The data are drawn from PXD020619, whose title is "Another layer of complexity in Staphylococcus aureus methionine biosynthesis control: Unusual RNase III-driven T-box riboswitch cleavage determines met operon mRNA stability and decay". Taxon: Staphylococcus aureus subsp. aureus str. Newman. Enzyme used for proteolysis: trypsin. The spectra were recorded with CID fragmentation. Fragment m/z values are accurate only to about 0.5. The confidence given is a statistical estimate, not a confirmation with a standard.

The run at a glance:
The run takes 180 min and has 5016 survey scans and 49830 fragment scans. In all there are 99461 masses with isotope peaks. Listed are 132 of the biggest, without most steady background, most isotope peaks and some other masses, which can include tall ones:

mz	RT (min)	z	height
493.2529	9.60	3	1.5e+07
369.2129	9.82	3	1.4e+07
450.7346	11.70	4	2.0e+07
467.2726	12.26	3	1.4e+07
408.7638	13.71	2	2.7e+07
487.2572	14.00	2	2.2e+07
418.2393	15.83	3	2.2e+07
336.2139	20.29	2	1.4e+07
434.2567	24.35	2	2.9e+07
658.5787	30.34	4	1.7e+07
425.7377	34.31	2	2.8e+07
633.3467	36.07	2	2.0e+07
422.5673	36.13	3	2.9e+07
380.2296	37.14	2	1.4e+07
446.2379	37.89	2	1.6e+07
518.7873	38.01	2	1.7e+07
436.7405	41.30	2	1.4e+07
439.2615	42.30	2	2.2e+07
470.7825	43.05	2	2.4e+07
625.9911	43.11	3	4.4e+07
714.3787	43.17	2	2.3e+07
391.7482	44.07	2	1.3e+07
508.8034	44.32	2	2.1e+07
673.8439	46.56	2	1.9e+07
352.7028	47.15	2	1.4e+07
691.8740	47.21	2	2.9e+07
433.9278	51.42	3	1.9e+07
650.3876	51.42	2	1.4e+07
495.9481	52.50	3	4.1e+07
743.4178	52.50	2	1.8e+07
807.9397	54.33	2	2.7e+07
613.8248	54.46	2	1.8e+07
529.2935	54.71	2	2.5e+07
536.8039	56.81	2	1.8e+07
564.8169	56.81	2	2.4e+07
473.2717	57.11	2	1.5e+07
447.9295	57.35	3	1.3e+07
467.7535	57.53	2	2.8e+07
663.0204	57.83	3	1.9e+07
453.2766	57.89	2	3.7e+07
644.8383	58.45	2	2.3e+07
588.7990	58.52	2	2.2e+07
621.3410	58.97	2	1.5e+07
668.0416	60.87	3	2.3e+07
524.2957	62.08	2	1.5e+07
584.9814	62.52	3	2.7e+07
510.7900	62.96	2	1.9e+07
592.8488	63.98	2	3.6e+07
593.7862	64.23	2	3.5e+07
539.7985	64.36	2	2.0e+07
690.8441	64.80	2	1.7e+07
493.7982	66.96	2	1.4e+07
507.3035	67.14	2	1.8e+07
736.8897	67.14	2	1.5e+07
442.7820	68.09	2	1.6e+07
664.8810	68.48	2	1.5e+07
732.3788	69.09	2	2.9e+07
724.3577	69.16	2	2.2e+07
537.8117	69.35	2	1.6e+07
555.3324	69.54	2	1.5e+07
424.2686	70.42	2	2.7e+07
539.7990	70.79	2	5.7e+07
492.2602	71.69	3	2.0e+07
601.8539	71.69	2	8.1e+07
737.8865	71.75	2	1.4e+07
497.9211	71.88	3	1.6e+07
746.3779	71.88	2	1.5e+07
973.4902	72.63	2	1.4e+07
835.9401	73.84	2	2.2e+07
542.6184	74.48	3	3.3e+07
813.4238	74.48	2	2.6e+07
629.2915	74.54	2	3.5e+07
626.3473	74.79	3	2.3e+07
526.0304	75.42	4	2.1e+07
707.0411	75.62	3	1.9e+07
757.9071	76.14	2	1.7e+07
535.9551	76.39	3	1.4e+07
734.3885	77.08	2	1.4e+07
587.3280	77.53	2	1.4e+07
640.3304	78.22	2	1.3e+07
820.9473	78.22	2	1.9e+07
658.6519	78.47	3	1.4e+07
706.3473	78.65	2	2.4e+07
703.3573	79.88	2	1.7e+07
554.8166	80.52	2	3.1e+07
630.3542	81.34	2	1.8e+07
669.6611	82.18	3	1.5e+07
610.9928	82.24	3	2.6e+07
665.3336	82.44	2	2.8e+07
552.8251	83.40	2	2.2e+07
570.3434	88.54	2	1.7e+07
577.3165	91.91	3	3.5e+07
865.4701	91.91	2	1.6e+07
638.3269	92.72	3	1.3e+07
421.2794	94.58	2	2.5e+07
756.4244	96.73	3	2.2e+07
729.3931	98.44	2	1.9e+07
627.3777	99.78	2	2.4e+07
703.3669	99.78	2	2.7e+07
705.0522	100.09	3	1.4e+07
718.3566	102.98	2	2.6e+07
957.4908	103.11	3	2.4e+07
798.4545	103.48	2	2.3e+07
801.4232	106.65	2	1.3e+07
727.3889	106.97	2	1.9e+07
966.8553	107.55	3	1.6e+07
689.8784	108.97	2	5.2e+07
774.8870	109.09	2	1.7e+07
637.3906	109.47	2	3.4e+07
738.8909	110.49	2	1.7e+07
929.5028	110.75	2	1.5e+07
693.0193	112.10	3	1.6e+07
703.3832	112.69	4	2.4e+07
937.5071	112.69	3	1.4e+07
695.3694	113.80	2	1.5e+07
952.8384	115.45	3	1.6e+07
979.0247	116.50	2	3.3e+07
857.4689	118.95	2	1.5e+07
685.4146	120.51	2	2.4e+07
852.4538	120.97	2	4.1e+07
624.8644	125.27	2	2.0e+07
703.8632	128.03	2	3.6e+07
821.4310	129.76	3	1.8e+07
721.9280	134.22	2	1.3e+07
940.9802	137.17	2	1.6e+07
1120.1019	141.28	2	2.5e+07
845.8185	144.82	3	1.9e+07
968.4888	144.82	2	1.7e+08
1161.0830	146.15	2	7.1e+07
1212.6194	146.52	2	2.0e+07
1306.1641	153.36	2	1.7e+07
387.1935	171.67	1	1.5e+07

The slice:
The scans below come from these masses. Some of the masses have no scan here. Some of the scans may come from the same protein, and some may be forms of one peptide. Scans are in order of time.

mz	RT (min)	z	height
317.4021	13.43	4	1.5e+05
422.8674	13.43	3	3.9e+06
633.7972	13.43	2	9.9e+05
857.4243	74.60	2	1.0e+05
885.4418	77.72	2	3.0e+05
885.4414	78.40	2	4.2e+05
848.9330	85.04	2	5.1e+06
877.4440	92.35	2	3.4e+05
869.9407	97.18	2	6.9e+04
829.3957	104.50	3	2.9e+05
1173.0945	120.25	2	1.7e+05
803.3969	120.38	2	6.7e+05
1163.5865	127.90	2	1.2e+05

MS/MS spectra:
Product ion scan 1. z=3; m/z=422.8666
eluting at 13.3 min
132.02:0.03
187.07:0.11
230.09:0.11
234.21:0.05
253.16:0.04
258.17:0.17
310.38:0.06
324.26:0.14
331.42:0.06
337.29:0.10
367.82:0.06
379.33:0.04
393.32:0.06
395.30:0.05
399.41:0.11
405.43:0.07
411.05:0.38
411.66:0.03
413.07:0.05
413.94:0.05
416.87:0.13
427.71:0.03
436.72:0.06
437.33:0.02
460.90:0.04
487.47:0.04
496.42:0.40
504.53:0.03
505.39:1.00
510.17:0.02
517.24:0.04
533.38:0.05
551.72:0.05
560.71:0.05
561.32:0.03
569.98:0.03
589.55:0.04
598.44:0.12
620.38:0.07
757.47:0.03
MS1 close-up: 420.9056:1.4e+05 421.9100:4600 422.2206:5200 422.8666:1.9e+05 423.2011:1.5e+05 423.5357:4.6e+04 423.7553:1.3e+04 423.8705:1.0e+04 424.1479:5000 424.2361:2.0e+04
Explained peaks:
* 230.09 = a2+
* 234.21 = y2+
* 258.17 = b2+
* 324.26 = b5++
* 337.29 = y9+++
* 367.82 = b6++
* 379.33 = y7++
* 395.30 = b3+
* 399.41 = y10+++
* 436.72 = y8++
* 460.90 = b8++
* 496.42 = y9-H2O++
* 505.39 = y9++
* 510.17 = b4+
* 517.24 = b9++
* 533.38 = y5+
* 560.71 = b10++
* 598.44 = y10++
* 620.38 = y6+
* 757.47 = y7+
Ranked matches:
  AWHDHSDAISK [almost certain, 99%]
Source protein: Alkyl hydroperoxide reductase C (ahpC, P0A0B5)

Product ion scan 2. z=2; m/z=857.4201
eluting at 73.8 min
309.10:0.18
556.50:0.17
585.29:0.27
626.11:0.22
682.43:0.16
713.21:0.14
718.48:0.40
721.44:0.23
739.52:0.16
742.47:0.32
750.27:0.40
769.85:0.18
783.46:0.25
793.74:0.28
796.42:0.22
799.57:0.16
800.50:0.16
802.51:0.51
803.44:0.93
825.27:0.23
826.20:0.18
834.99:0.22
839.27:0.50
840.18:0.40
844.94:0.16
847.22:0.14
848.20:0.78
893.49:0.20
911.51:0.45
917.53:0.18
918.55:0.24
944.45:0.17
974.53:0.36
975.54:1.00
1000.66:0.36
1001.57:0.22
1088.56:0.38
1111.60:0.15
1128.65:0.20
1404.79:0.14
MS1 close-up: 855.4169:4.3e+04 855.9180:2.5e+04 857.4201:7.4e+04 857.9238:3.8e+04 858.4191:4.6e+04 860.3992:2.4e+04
Explained peaks:
* 721.44 = b6-H2O+
* 739.52 = b6+
* 750.27 = y13++
* 796.42 = b7+
* 803.44 = y7+
* 848.20 = precursor-H2O++
* 893.49 = b8-H2O+
* 911.51 = b8+
* 918.55 = y8+
* 975.54 = y9+
* 1088.56 = y10+
Ranked matches:
  ITYTM[Oxidation]IGDPSQ[Deamidated]TITR [more likely than not, 80%]
Source protein: Alkyl hydroperoxide reductase C (ahpC, P0A0B5), if the peptide is right

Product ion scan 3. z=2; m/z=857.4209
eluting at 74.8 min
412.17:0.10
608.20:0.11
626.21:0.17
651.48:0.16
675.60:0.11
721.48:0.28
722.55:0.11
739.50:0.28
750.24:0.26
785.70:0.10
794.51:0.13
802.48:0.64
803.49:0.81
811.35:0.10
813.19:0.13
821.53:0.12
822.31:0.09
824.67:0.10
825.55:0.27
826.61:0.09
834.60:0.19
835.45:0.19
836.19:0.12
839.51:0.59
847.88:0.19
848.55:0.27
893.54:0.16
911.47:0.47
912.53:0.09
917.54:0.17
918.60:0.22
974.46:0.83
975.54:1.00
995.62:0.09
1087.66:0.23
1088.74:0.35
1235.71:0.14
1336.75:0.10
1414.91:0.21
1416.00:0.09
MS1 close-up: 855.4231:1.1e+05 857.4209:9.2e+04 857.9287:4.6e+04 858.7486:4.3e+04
Explained peaks:
* 721.48 = b6-H2O+
* 722.55 = b6-H2O+ 13C
* 739.50 = b6+
* 803.49 = y7+
* 848.55 = precursor-H2O++
* 893.54 = b8-H2O+
* 911.47 = b8+
* 912.53 = b8+ 13C
* 918.60 = y8+
* 975.54 = y9+
* 1088.74 = y10+
* 1235.71 = y11+
* 1336.75 = y12+
Ranked matches:
  ITYTM[Oxidation]IGDPSQ[Deamidated]TITR [highly likely, 85%]
Source protein: Alkyl hydroperoxide reductase C (ahpC, P0A0B5)

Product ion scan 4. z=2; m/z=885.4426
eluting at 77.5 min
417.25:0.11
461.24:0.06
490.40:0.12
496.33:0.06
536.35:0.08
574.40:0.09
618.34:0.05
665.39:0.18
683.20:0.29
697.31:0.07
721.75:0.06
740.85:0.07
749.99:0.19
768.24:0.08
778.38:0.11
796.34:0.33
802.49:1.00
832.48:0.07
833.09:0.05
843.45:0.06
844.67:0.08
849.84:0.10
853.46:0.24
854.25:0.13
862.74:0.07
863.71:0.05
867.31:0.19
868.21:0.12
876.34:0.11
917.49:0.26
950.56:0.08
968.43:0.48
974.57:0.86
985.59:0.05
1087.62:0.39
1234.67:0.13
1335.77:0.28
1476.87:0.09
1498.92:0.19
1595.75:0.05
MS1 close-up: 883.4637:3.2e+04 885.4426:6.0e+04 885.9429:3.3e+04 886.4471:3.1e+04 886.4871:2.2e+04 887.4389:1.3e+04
Explained peaks:
* 417.25 = b3-H2O+
* 490.40 = y4+
* 536.35 = b4+
* 618.34 = y5+
* 665.39 = b5-H2O+
* 683.20 = b5+
* 740.85 = y13-H2O++
* 749.99 = y13++
* 778.38 = b6-H2O+
* 796.34 = b6+
* 802.49 = y7+
* 853.46 = b7+
* 876.34 = precursor-H2O++
* 917.49 = y8+
* 950.56 = b8-H2O+
* 968.43 = b8+
* 974.57 = y9+
* 1087.62 = y10+
* 1234.67 = y11+
* 1335.77 = y12+
* 1476.87 = b13-H2O+
* 1498.92 = y13+
* 1595.75 = b14+
Ranked matches:
  [Carbamidomethyl]-ITYTM[Oxidation]IGDPSQTITR [more likely than not, 70%]
Source protein: Alkyl hydroperoxide reductase C (ahpC, P0A0B5), if the peptide is right

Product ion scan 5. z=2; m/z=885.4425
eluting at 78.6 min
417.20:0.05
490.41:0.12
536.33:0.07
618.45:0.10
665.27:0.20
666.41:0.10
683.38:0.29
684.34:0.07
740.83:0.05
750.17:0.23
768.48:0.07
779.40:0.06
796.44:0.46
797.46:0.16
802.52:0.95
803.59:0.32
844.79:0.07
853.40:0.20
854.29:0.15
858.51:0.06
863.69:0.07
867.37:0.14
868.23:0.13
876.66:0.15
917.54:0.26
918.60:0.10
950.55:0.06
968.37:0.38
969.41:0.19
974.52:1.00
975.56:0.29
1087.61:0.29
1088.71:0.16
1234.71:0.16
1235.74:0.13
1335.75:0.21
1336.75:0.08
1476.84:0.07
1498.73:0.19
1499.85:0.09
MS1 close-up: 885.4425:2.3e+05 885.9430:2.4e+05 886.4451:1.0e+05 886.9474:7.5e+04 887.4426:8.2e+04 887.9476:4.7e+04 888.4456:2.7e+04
Explained peaks:
* 417.20 = b3-H2O+
* 490.41 = y4+
* 536.33 = b4+
* 618.45 = y5+
* 665.27 = b5-H2O+
* 666.41 = b5-H2O+ 13C
* 683.38 = b5+
* 684.34 = b5+ 13C
* 740.83 = y13-H2O++
* 750.17 = y13++
* 768.48 = a6+
* 779.40 = b6-NH3+
* 796.44 = b6+
* 797.46 = b6+ 13C
* 802.52 = y7+
* 803.59 = y7+ 13C
* 853.40 = b7+
* 876.66 = precursor-H2O++
* 917.54 = y8+
* 918.60 = y8+ 13C
* 950.55 = b8-H2O+
* 968.37 = b8+
* 969.41 = b8+ 13C
* 974.52 = y9+
* 975.56 = y9+ 13C
* 1087.61 = y10+
* 1088.71 = y10+ 13C
* 1234.71 = y11+
* 1235.74 = y11+ 13C
* 1335.75 = y12+
* 1336.75 = y12+ 13C
* 1476.84 = b13-H2O+
* 1498.73 = y13+
* 1499.85 = y13+ 13C
Ranked matches:
  [Carbamidomethyl]-ITYTM[Oxidation]IGDPSQTITR [more likely than not, 70%]
Source protein: Alkyl hydroperoxide reductase C (ahpC, P0A0B5), if the peptide is right

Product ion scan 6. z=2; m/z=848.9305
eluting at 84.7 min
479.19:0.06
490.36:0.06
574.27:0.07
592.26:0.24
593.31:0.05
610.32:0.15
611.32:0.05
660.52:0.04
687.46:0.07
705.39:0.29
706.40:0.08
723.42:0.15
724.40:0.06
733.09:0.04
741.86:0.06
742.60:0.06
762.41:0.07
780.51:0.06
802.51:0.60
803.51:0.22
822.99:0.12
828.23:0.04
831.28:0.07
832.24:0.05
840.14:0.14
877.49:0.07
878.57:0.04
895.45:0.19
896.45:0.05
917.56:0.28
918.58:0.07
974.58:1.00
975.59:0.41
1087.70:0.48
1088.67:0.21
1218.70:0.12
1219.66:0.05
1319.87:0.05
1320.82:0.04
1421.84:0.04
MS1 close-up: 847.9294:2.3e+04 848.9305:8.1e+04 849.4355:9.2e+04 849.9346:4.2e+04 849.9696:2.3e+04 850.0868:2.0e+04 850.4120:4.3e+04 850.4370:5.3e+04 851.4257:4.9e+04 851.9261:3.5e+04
Explained peaks:
* 490.36 = y4+
* 592.26 = b5-H2O+
* 610.32 = b5+
* 611.32 = b5+ 13C
* 660.52 = y12++
* 687.46 = y6-H2O+
* 705.39 = b6-H2O+ or y6+
* 723.42 = b6+
* 724.40 = b6+ 13C
* 741.86 = y13++
* 762.41 = b7-H2O+
* 780.51 = b7+
* 802.51 = y7+
* 803.51 = y7+ 13C
* 840.14 = precursor-H2O++
* 877.49 = b8-H2O+
* 878.57 = b8-H2O+ 13C
* 895.45 = b8+
* 896.45 = b8+ 13C
* 917.56 = y8+
* 918.58 = y8+ 13C
* 974.58 = y9+
* 975.59 = y9+ 13C
* 1087.70 = y10+
* 1088.67 = y10+ 13C
* 1218.70 = y11+
* 1219.66 = y11+ 13C
* 1319.87 = y12+
* 1320.82 = y12+ 13C
* 1421.84 = b13+
Ranked matches:
  ITYTMIGDPSQTITR [almost certain, 99%]
Source protein: Alkyl hydroperoxide reductase C (ahpC, P0A0B5)

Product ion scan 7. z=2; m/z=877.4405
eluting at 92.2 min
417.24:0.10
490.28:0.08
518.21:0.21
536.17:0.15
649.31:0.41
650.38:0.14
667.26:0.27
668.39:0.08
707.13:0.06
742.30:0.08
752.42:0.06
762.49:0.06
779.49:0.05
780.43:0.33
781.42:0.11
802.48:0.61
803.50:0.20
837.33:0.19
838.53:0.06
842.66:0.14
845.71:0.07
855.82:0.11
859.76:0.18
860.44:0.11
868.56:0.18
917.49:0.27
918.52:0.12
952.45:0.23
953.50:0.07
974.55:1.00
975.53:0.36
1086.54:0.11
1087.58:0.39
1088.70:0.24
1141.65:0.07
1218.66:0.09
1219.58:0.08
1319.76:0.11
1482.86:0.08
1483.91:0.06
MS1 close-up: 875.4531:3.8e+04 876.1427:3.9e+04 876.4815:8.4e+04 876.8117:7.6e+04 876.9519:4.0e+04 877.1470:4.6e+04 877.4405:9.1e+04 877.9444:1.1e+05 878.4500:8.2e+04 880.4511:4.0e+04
Compared with scan 6, this peptide measures about 57.02 Da heavier. Recurring here: scan 6's y4+, y7+, y8+, y9+, y10+, y11+ and y12+. Shifted by that mass: scan 6's b5+ to 667.26, b6+ to 780.43, b7+ to 837.33, b8+ to 952.45.
Explained peaks:
* 417.24 = b3-H2O+
* 490.28 = y4+
* 518.21 = b4-H2O+
* 536.17 = b4+
* 649.31 = b5-H2O+
* 650.38 = b5-H2O+ 13C
* 667.26 = b5+
* 668.39 = b5+ 13C
* 752.42 = a6+
* 762.49 = b6-H2O+
* 780.43 = b6+
* 781.42 = b6+ 13C
* 802.48 = y7+
* 803.50 = y7+ 13C
* 837.33 = b7+
* 838.53 = b7+ 13C
* 868.56 = precursor-H2O++
* 917.49 = y8+
* 918.52 = y8+ 13C
* 952.45 = b8+
* 953.50 = b8+ 13C
* 974.55 = y9+
* 975.53 = y9+ 13C
* 1087.58 = y10+
* 1088.70 = y10+ 13C
* 1218.66 = y11+
* 1219.58 = y11+ 13C
* 1319.76 = y12+
* 1482.86 = y13+
* 1483.91 = y13+ 13C
Ranked matches:
  [Carbamidomethyl]-ITYTMIGDPSQTITR [more likely than not, 70%]
Source protein: Alkyl hydroperoxide reductase C (ahpC, P0A0B5), if the peptide is right

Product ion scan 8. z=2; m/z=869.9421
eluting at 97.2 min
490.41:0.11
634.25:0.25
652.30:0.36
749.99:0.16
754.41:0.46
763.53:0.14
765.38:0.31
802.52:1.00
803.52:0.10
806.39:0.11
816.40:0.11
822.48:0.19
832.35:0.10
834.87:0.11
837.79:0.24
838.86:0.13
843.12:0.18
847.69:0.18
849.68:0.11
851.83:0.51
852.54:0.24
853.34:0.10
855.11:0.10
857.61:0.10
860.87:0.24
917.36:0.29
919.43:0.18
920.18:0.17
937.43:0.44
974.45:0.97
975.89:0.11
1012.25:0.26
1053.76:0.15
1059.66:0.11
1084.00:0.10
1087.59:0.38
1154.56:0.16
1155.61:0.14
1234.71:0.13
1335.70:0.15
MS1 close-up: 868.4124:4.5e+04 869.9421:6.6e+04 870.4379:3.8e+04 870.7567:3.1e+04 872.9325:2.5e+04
Relative to scan 6, this peptide measures about 42.02 Da heavier. Recurring here: scan 6's y4+, y7+, y8+, y9+ and y10+. Shifted by that mass: scan 6's b5+ to 652.30, b6+ to 765.38, b7+ to 822.48, b8+ to 937.43.
Explained peaks:
* 490.41 = y4+
* 634.25 = b5-H2O+
* 652.30 = b5+
* 749.99 = y13++
* 765.38 = b6+
* 802.52 = y7+
* 803.52 = y7+ 13C
* 822.48 = b7+
* 860.87 = precursor-H2O++
* 917.36 = y8+
* 919.43 = b8-H2O+
* 937.43 = b8+
* 974.45 = y9+
* 1087.59 = y10+
* 1234.71 = y11+
* 1335.70 = y12+
Ranked matches:
  [Delta:H(2)C(2)]-ITYTM[Oxidation]IGDPSQTITR [highly likely, 85%]
Source protein: Alkyl hydroperoxide reductase C (ahpC, P0A0B5)

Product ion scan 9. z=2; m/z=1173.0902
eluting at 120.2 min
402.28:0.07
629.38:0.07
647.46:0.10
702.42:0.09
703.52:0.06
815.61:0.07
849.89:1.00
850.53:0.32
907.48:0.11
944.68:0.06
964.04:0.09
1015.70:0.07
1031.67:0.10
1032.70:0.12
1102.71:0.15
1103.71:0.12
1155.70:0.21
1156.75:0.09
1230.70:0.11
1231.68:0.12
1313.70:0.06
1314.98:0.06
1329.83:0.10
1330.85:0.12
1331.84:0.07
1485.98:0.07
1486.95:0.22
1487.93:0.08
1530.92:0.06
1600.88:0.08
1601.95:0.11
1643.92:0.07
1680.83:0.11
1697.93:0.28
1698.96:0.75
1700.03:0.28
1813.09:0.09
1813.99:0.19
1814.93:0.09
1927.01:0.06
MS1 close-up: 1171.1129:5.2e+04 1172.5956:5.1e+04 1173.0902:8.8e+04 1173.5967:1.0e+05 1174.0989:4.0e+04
Explained peaks:
* 402.28 = y4+
* 629.38 = b6-H2O+
* 647.46 = b6+
* 702.42 = y7+
* 815.61 = y8+
* 849.89 = y17++
* 907.48 = y18++
* 944.68 = y9+
* 964.04 = y19++
* 1015.70 = b10+
* 1031.67 = y10+
* 1102.71 = y11+
* 1103.71 = y11+ 13C
* 1231.68 = y12+
* 1313.70 = y13-NH3+
* 1314.98 = b13+
* 1330.85 = y13+
* 1331.84 = y13+ 13C
* 1486.95 = y15+
* 1487.93 = y15+ 13C
* 1530.92 = b15+
* 1601.95 = y16+
* 1643.92 = b16+
* 1698.96 = y17+
* 1700.03 = y17+ 13C
* 1813.99 = y18+
* 1814.93 = y18+ 13C
Ranked matches:
  GTFIIDPDGVVQ[Deamidated]ASEINADGIGR [highly likely, 90%]
Source protein: Alkyl hydroperoxide reductase C (ahpC, P0A0B5)

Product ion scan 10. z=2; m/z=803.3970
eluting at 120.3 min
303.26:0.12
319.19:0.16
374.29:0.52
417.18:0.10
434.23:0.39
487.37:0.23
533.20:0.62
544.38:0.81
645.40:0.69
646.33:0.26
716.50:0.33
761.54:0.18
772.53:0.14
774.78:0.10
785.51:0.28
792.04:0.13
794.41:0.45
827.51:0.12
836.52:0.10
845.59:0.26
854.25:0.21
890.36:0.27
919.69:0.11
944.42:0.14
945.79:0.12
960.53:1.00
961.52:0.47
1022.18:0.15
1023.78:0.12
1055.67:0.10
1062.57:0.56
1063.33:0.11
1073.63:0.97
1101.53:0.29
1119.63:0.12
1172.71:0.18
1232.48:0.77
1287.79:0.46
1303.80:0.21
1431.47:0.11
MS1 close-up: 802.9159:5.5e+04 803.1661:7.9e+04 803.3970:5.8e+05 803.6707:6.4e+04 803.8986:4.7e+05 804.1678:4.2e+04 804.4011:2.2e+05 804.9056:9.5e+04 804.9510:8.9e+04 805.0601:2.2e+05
Explained peaks:
* 303.26 = y2+
* 319.19 = b2+
* 374.29 = y3+
* 417.18 = b3-NH3+
* 434.23 = b3+
* 487.37 = y4+
* 533.20 = b4+
* 544.38 = y5+
* 645.40 = y6+
* 646.33 = b5+
* 716.50 = y7+
* 761.54 = b6+
* 794.41 = precursor-H2O++
* 827.51 = y8-H2O+
* 845.59 = y8+
* 890.36 = b7+
* 944.42 = b8-NH3+
* 960.53 = y9+
* 1055.67 = y10-H2O+
* 1062.57 = b9+
* 1073.63 = y10+
* 1101.53 = b10-H2O+
* 1119.63 = b10+
* 1172.71 = y11+
* 1287.79 = y12+
* 1303.80 = b12+
Ranked matches:
  [Carbamidomethyl]-NFDVLDEATGLAQR [more likely than not, 75%]
Source protein: Alkyl hydroperoxide reductase C (ahpC, P0A0B5), if the peptide is right

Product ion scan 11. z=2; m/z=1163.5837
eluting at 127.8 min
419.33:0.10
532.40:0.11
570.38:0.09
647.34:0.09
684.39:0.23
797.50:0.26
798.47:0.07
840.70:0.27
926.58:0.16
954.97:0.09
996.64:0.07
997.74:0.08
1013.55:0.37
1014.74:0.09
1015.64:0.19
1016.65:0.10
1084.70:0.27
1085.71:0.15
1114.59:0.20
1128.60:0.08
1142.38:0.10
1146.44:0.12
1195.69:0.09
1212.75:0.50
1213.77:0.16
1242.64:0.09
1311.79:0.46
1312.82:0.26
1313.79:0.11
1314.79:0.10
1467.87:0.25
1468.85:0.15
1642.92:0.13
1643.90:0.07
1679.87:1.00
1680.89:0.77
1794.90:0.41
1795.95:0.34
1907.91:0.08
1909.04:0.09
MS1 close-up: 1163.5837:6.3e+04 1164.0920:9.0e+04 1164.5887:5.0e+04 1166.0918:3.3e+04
Relative to scan 9, the neutral mass is about 19.01 Da lighter. The peaks in common include that scan's b6+ and b10+. Moved by the same mass, divided by the ion's charge: scan 9's y12+ to 1212.75, y13+ to 1311.79, y15+ to 1467.87, y17+ to 1679.87, y17++ to 840.70.
Explained peaks:
* 419.33 = b4+
* 532.40 = b5+
* 570.38 = y6+
* 647.34 = b6+
* 684.39 = y7+
* 797.50 = y8+
* 798.47 = y8+ 13C
* 840.70 = y17++
* 926.58 = y9+
* 954.97 = y19++
* 996.64 = y10-NH3+
* 997.74 = b10-H2O+
* 1013.55 = y10+
* 1014.74 = y10+ 13C
* 1015.64 = b10+
* 1016.65 = b10+ 13C
* 1084.70 = y11+ or y21++
* 1114.59 = b11+
* 1195.69 = y12-NH3+
* 1212.75 = y12+
* 1213.77 = y12+ 13C
* 1242.64 = b12+
* 1311.79 = y13+
* 1312.82 = y13+ 13C
* 1313.79 = b13+
* 1314.79 = b13+ 13C
* 1467.87 = y15+
* 1468.85 = y15+ 13C
* 1642.92 = b16+
* 1643.90 = b16+ 13C
* 1679.87 = y17+
* 1680.89 = y17+ 13C
* 1794.90 = y18+
* 1795.95 = y18+ 13C
Ranked matches:
  GTFIIDPDGVVQASEINAD[Dehydrated]GIGR [more likely than not, 80%]
Source protein: Alkyl hydroperoxide reductase C (ahpC, P0A0B5), if the peptide is right

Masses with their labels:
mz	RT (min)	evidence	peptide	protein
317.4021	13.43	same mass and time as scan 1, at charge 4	AWHDHSDAISK	ahpC
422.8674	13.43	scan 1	AWHDHSDAISK	ahpC
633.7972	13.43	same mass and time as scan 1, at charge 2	AWHDHSDAISK	ahpC
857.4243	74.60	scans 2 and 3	ITYTM[Oxidation]IGDPSQ[Deamidated]TITR	ahpC
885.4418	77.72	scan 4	[Carbamidomethyl]-ITYTM[Oxidation]IGDPSQTITR (uncertain)	ahpC, if the peptide is right
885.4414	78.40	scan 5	[Carbamidomethyl]-ITYTM[Oxidation]IGDPSQTITR (uncertain)	ahpC, if the peptide is right
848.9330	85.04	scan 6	ITYTMIGDPSQTITR	ahpC
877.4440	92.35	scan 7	[Carbamidomethyl]-ITYTMIGDPSQTITR (uncertain)	ahpC, if the peptide is right
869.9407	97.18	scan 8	[Delta:H(2)C(2)]-ITYTM[Oxidation]IGDPSQTITR	ahpC
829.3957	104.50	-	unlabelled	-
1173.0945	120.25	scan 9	GTFIIDPDGVVQ[Deamidated]ASEINADGIGR	ahpC
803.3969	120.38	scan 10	[Carbamidomethyl]-NFDVLDEATGLAQR (uncertain)	ahpC, if the peptide is right
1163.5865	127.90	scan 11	GTFIIDPDGVVQASEINAD[Dehydrated]GIGR (uncertain)	ahpC, if the peptide is right

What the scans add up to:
- Scans 1, 3, 6, 8 and 9: 3 peptides of Alkyl hydroperoxide reductase C (ahpC, P0A0B5). These scans cover residues 83-108 and 123-145 of its 189 residues. Scans 2, 4, 5, 7, 10 and 11 may belong here too.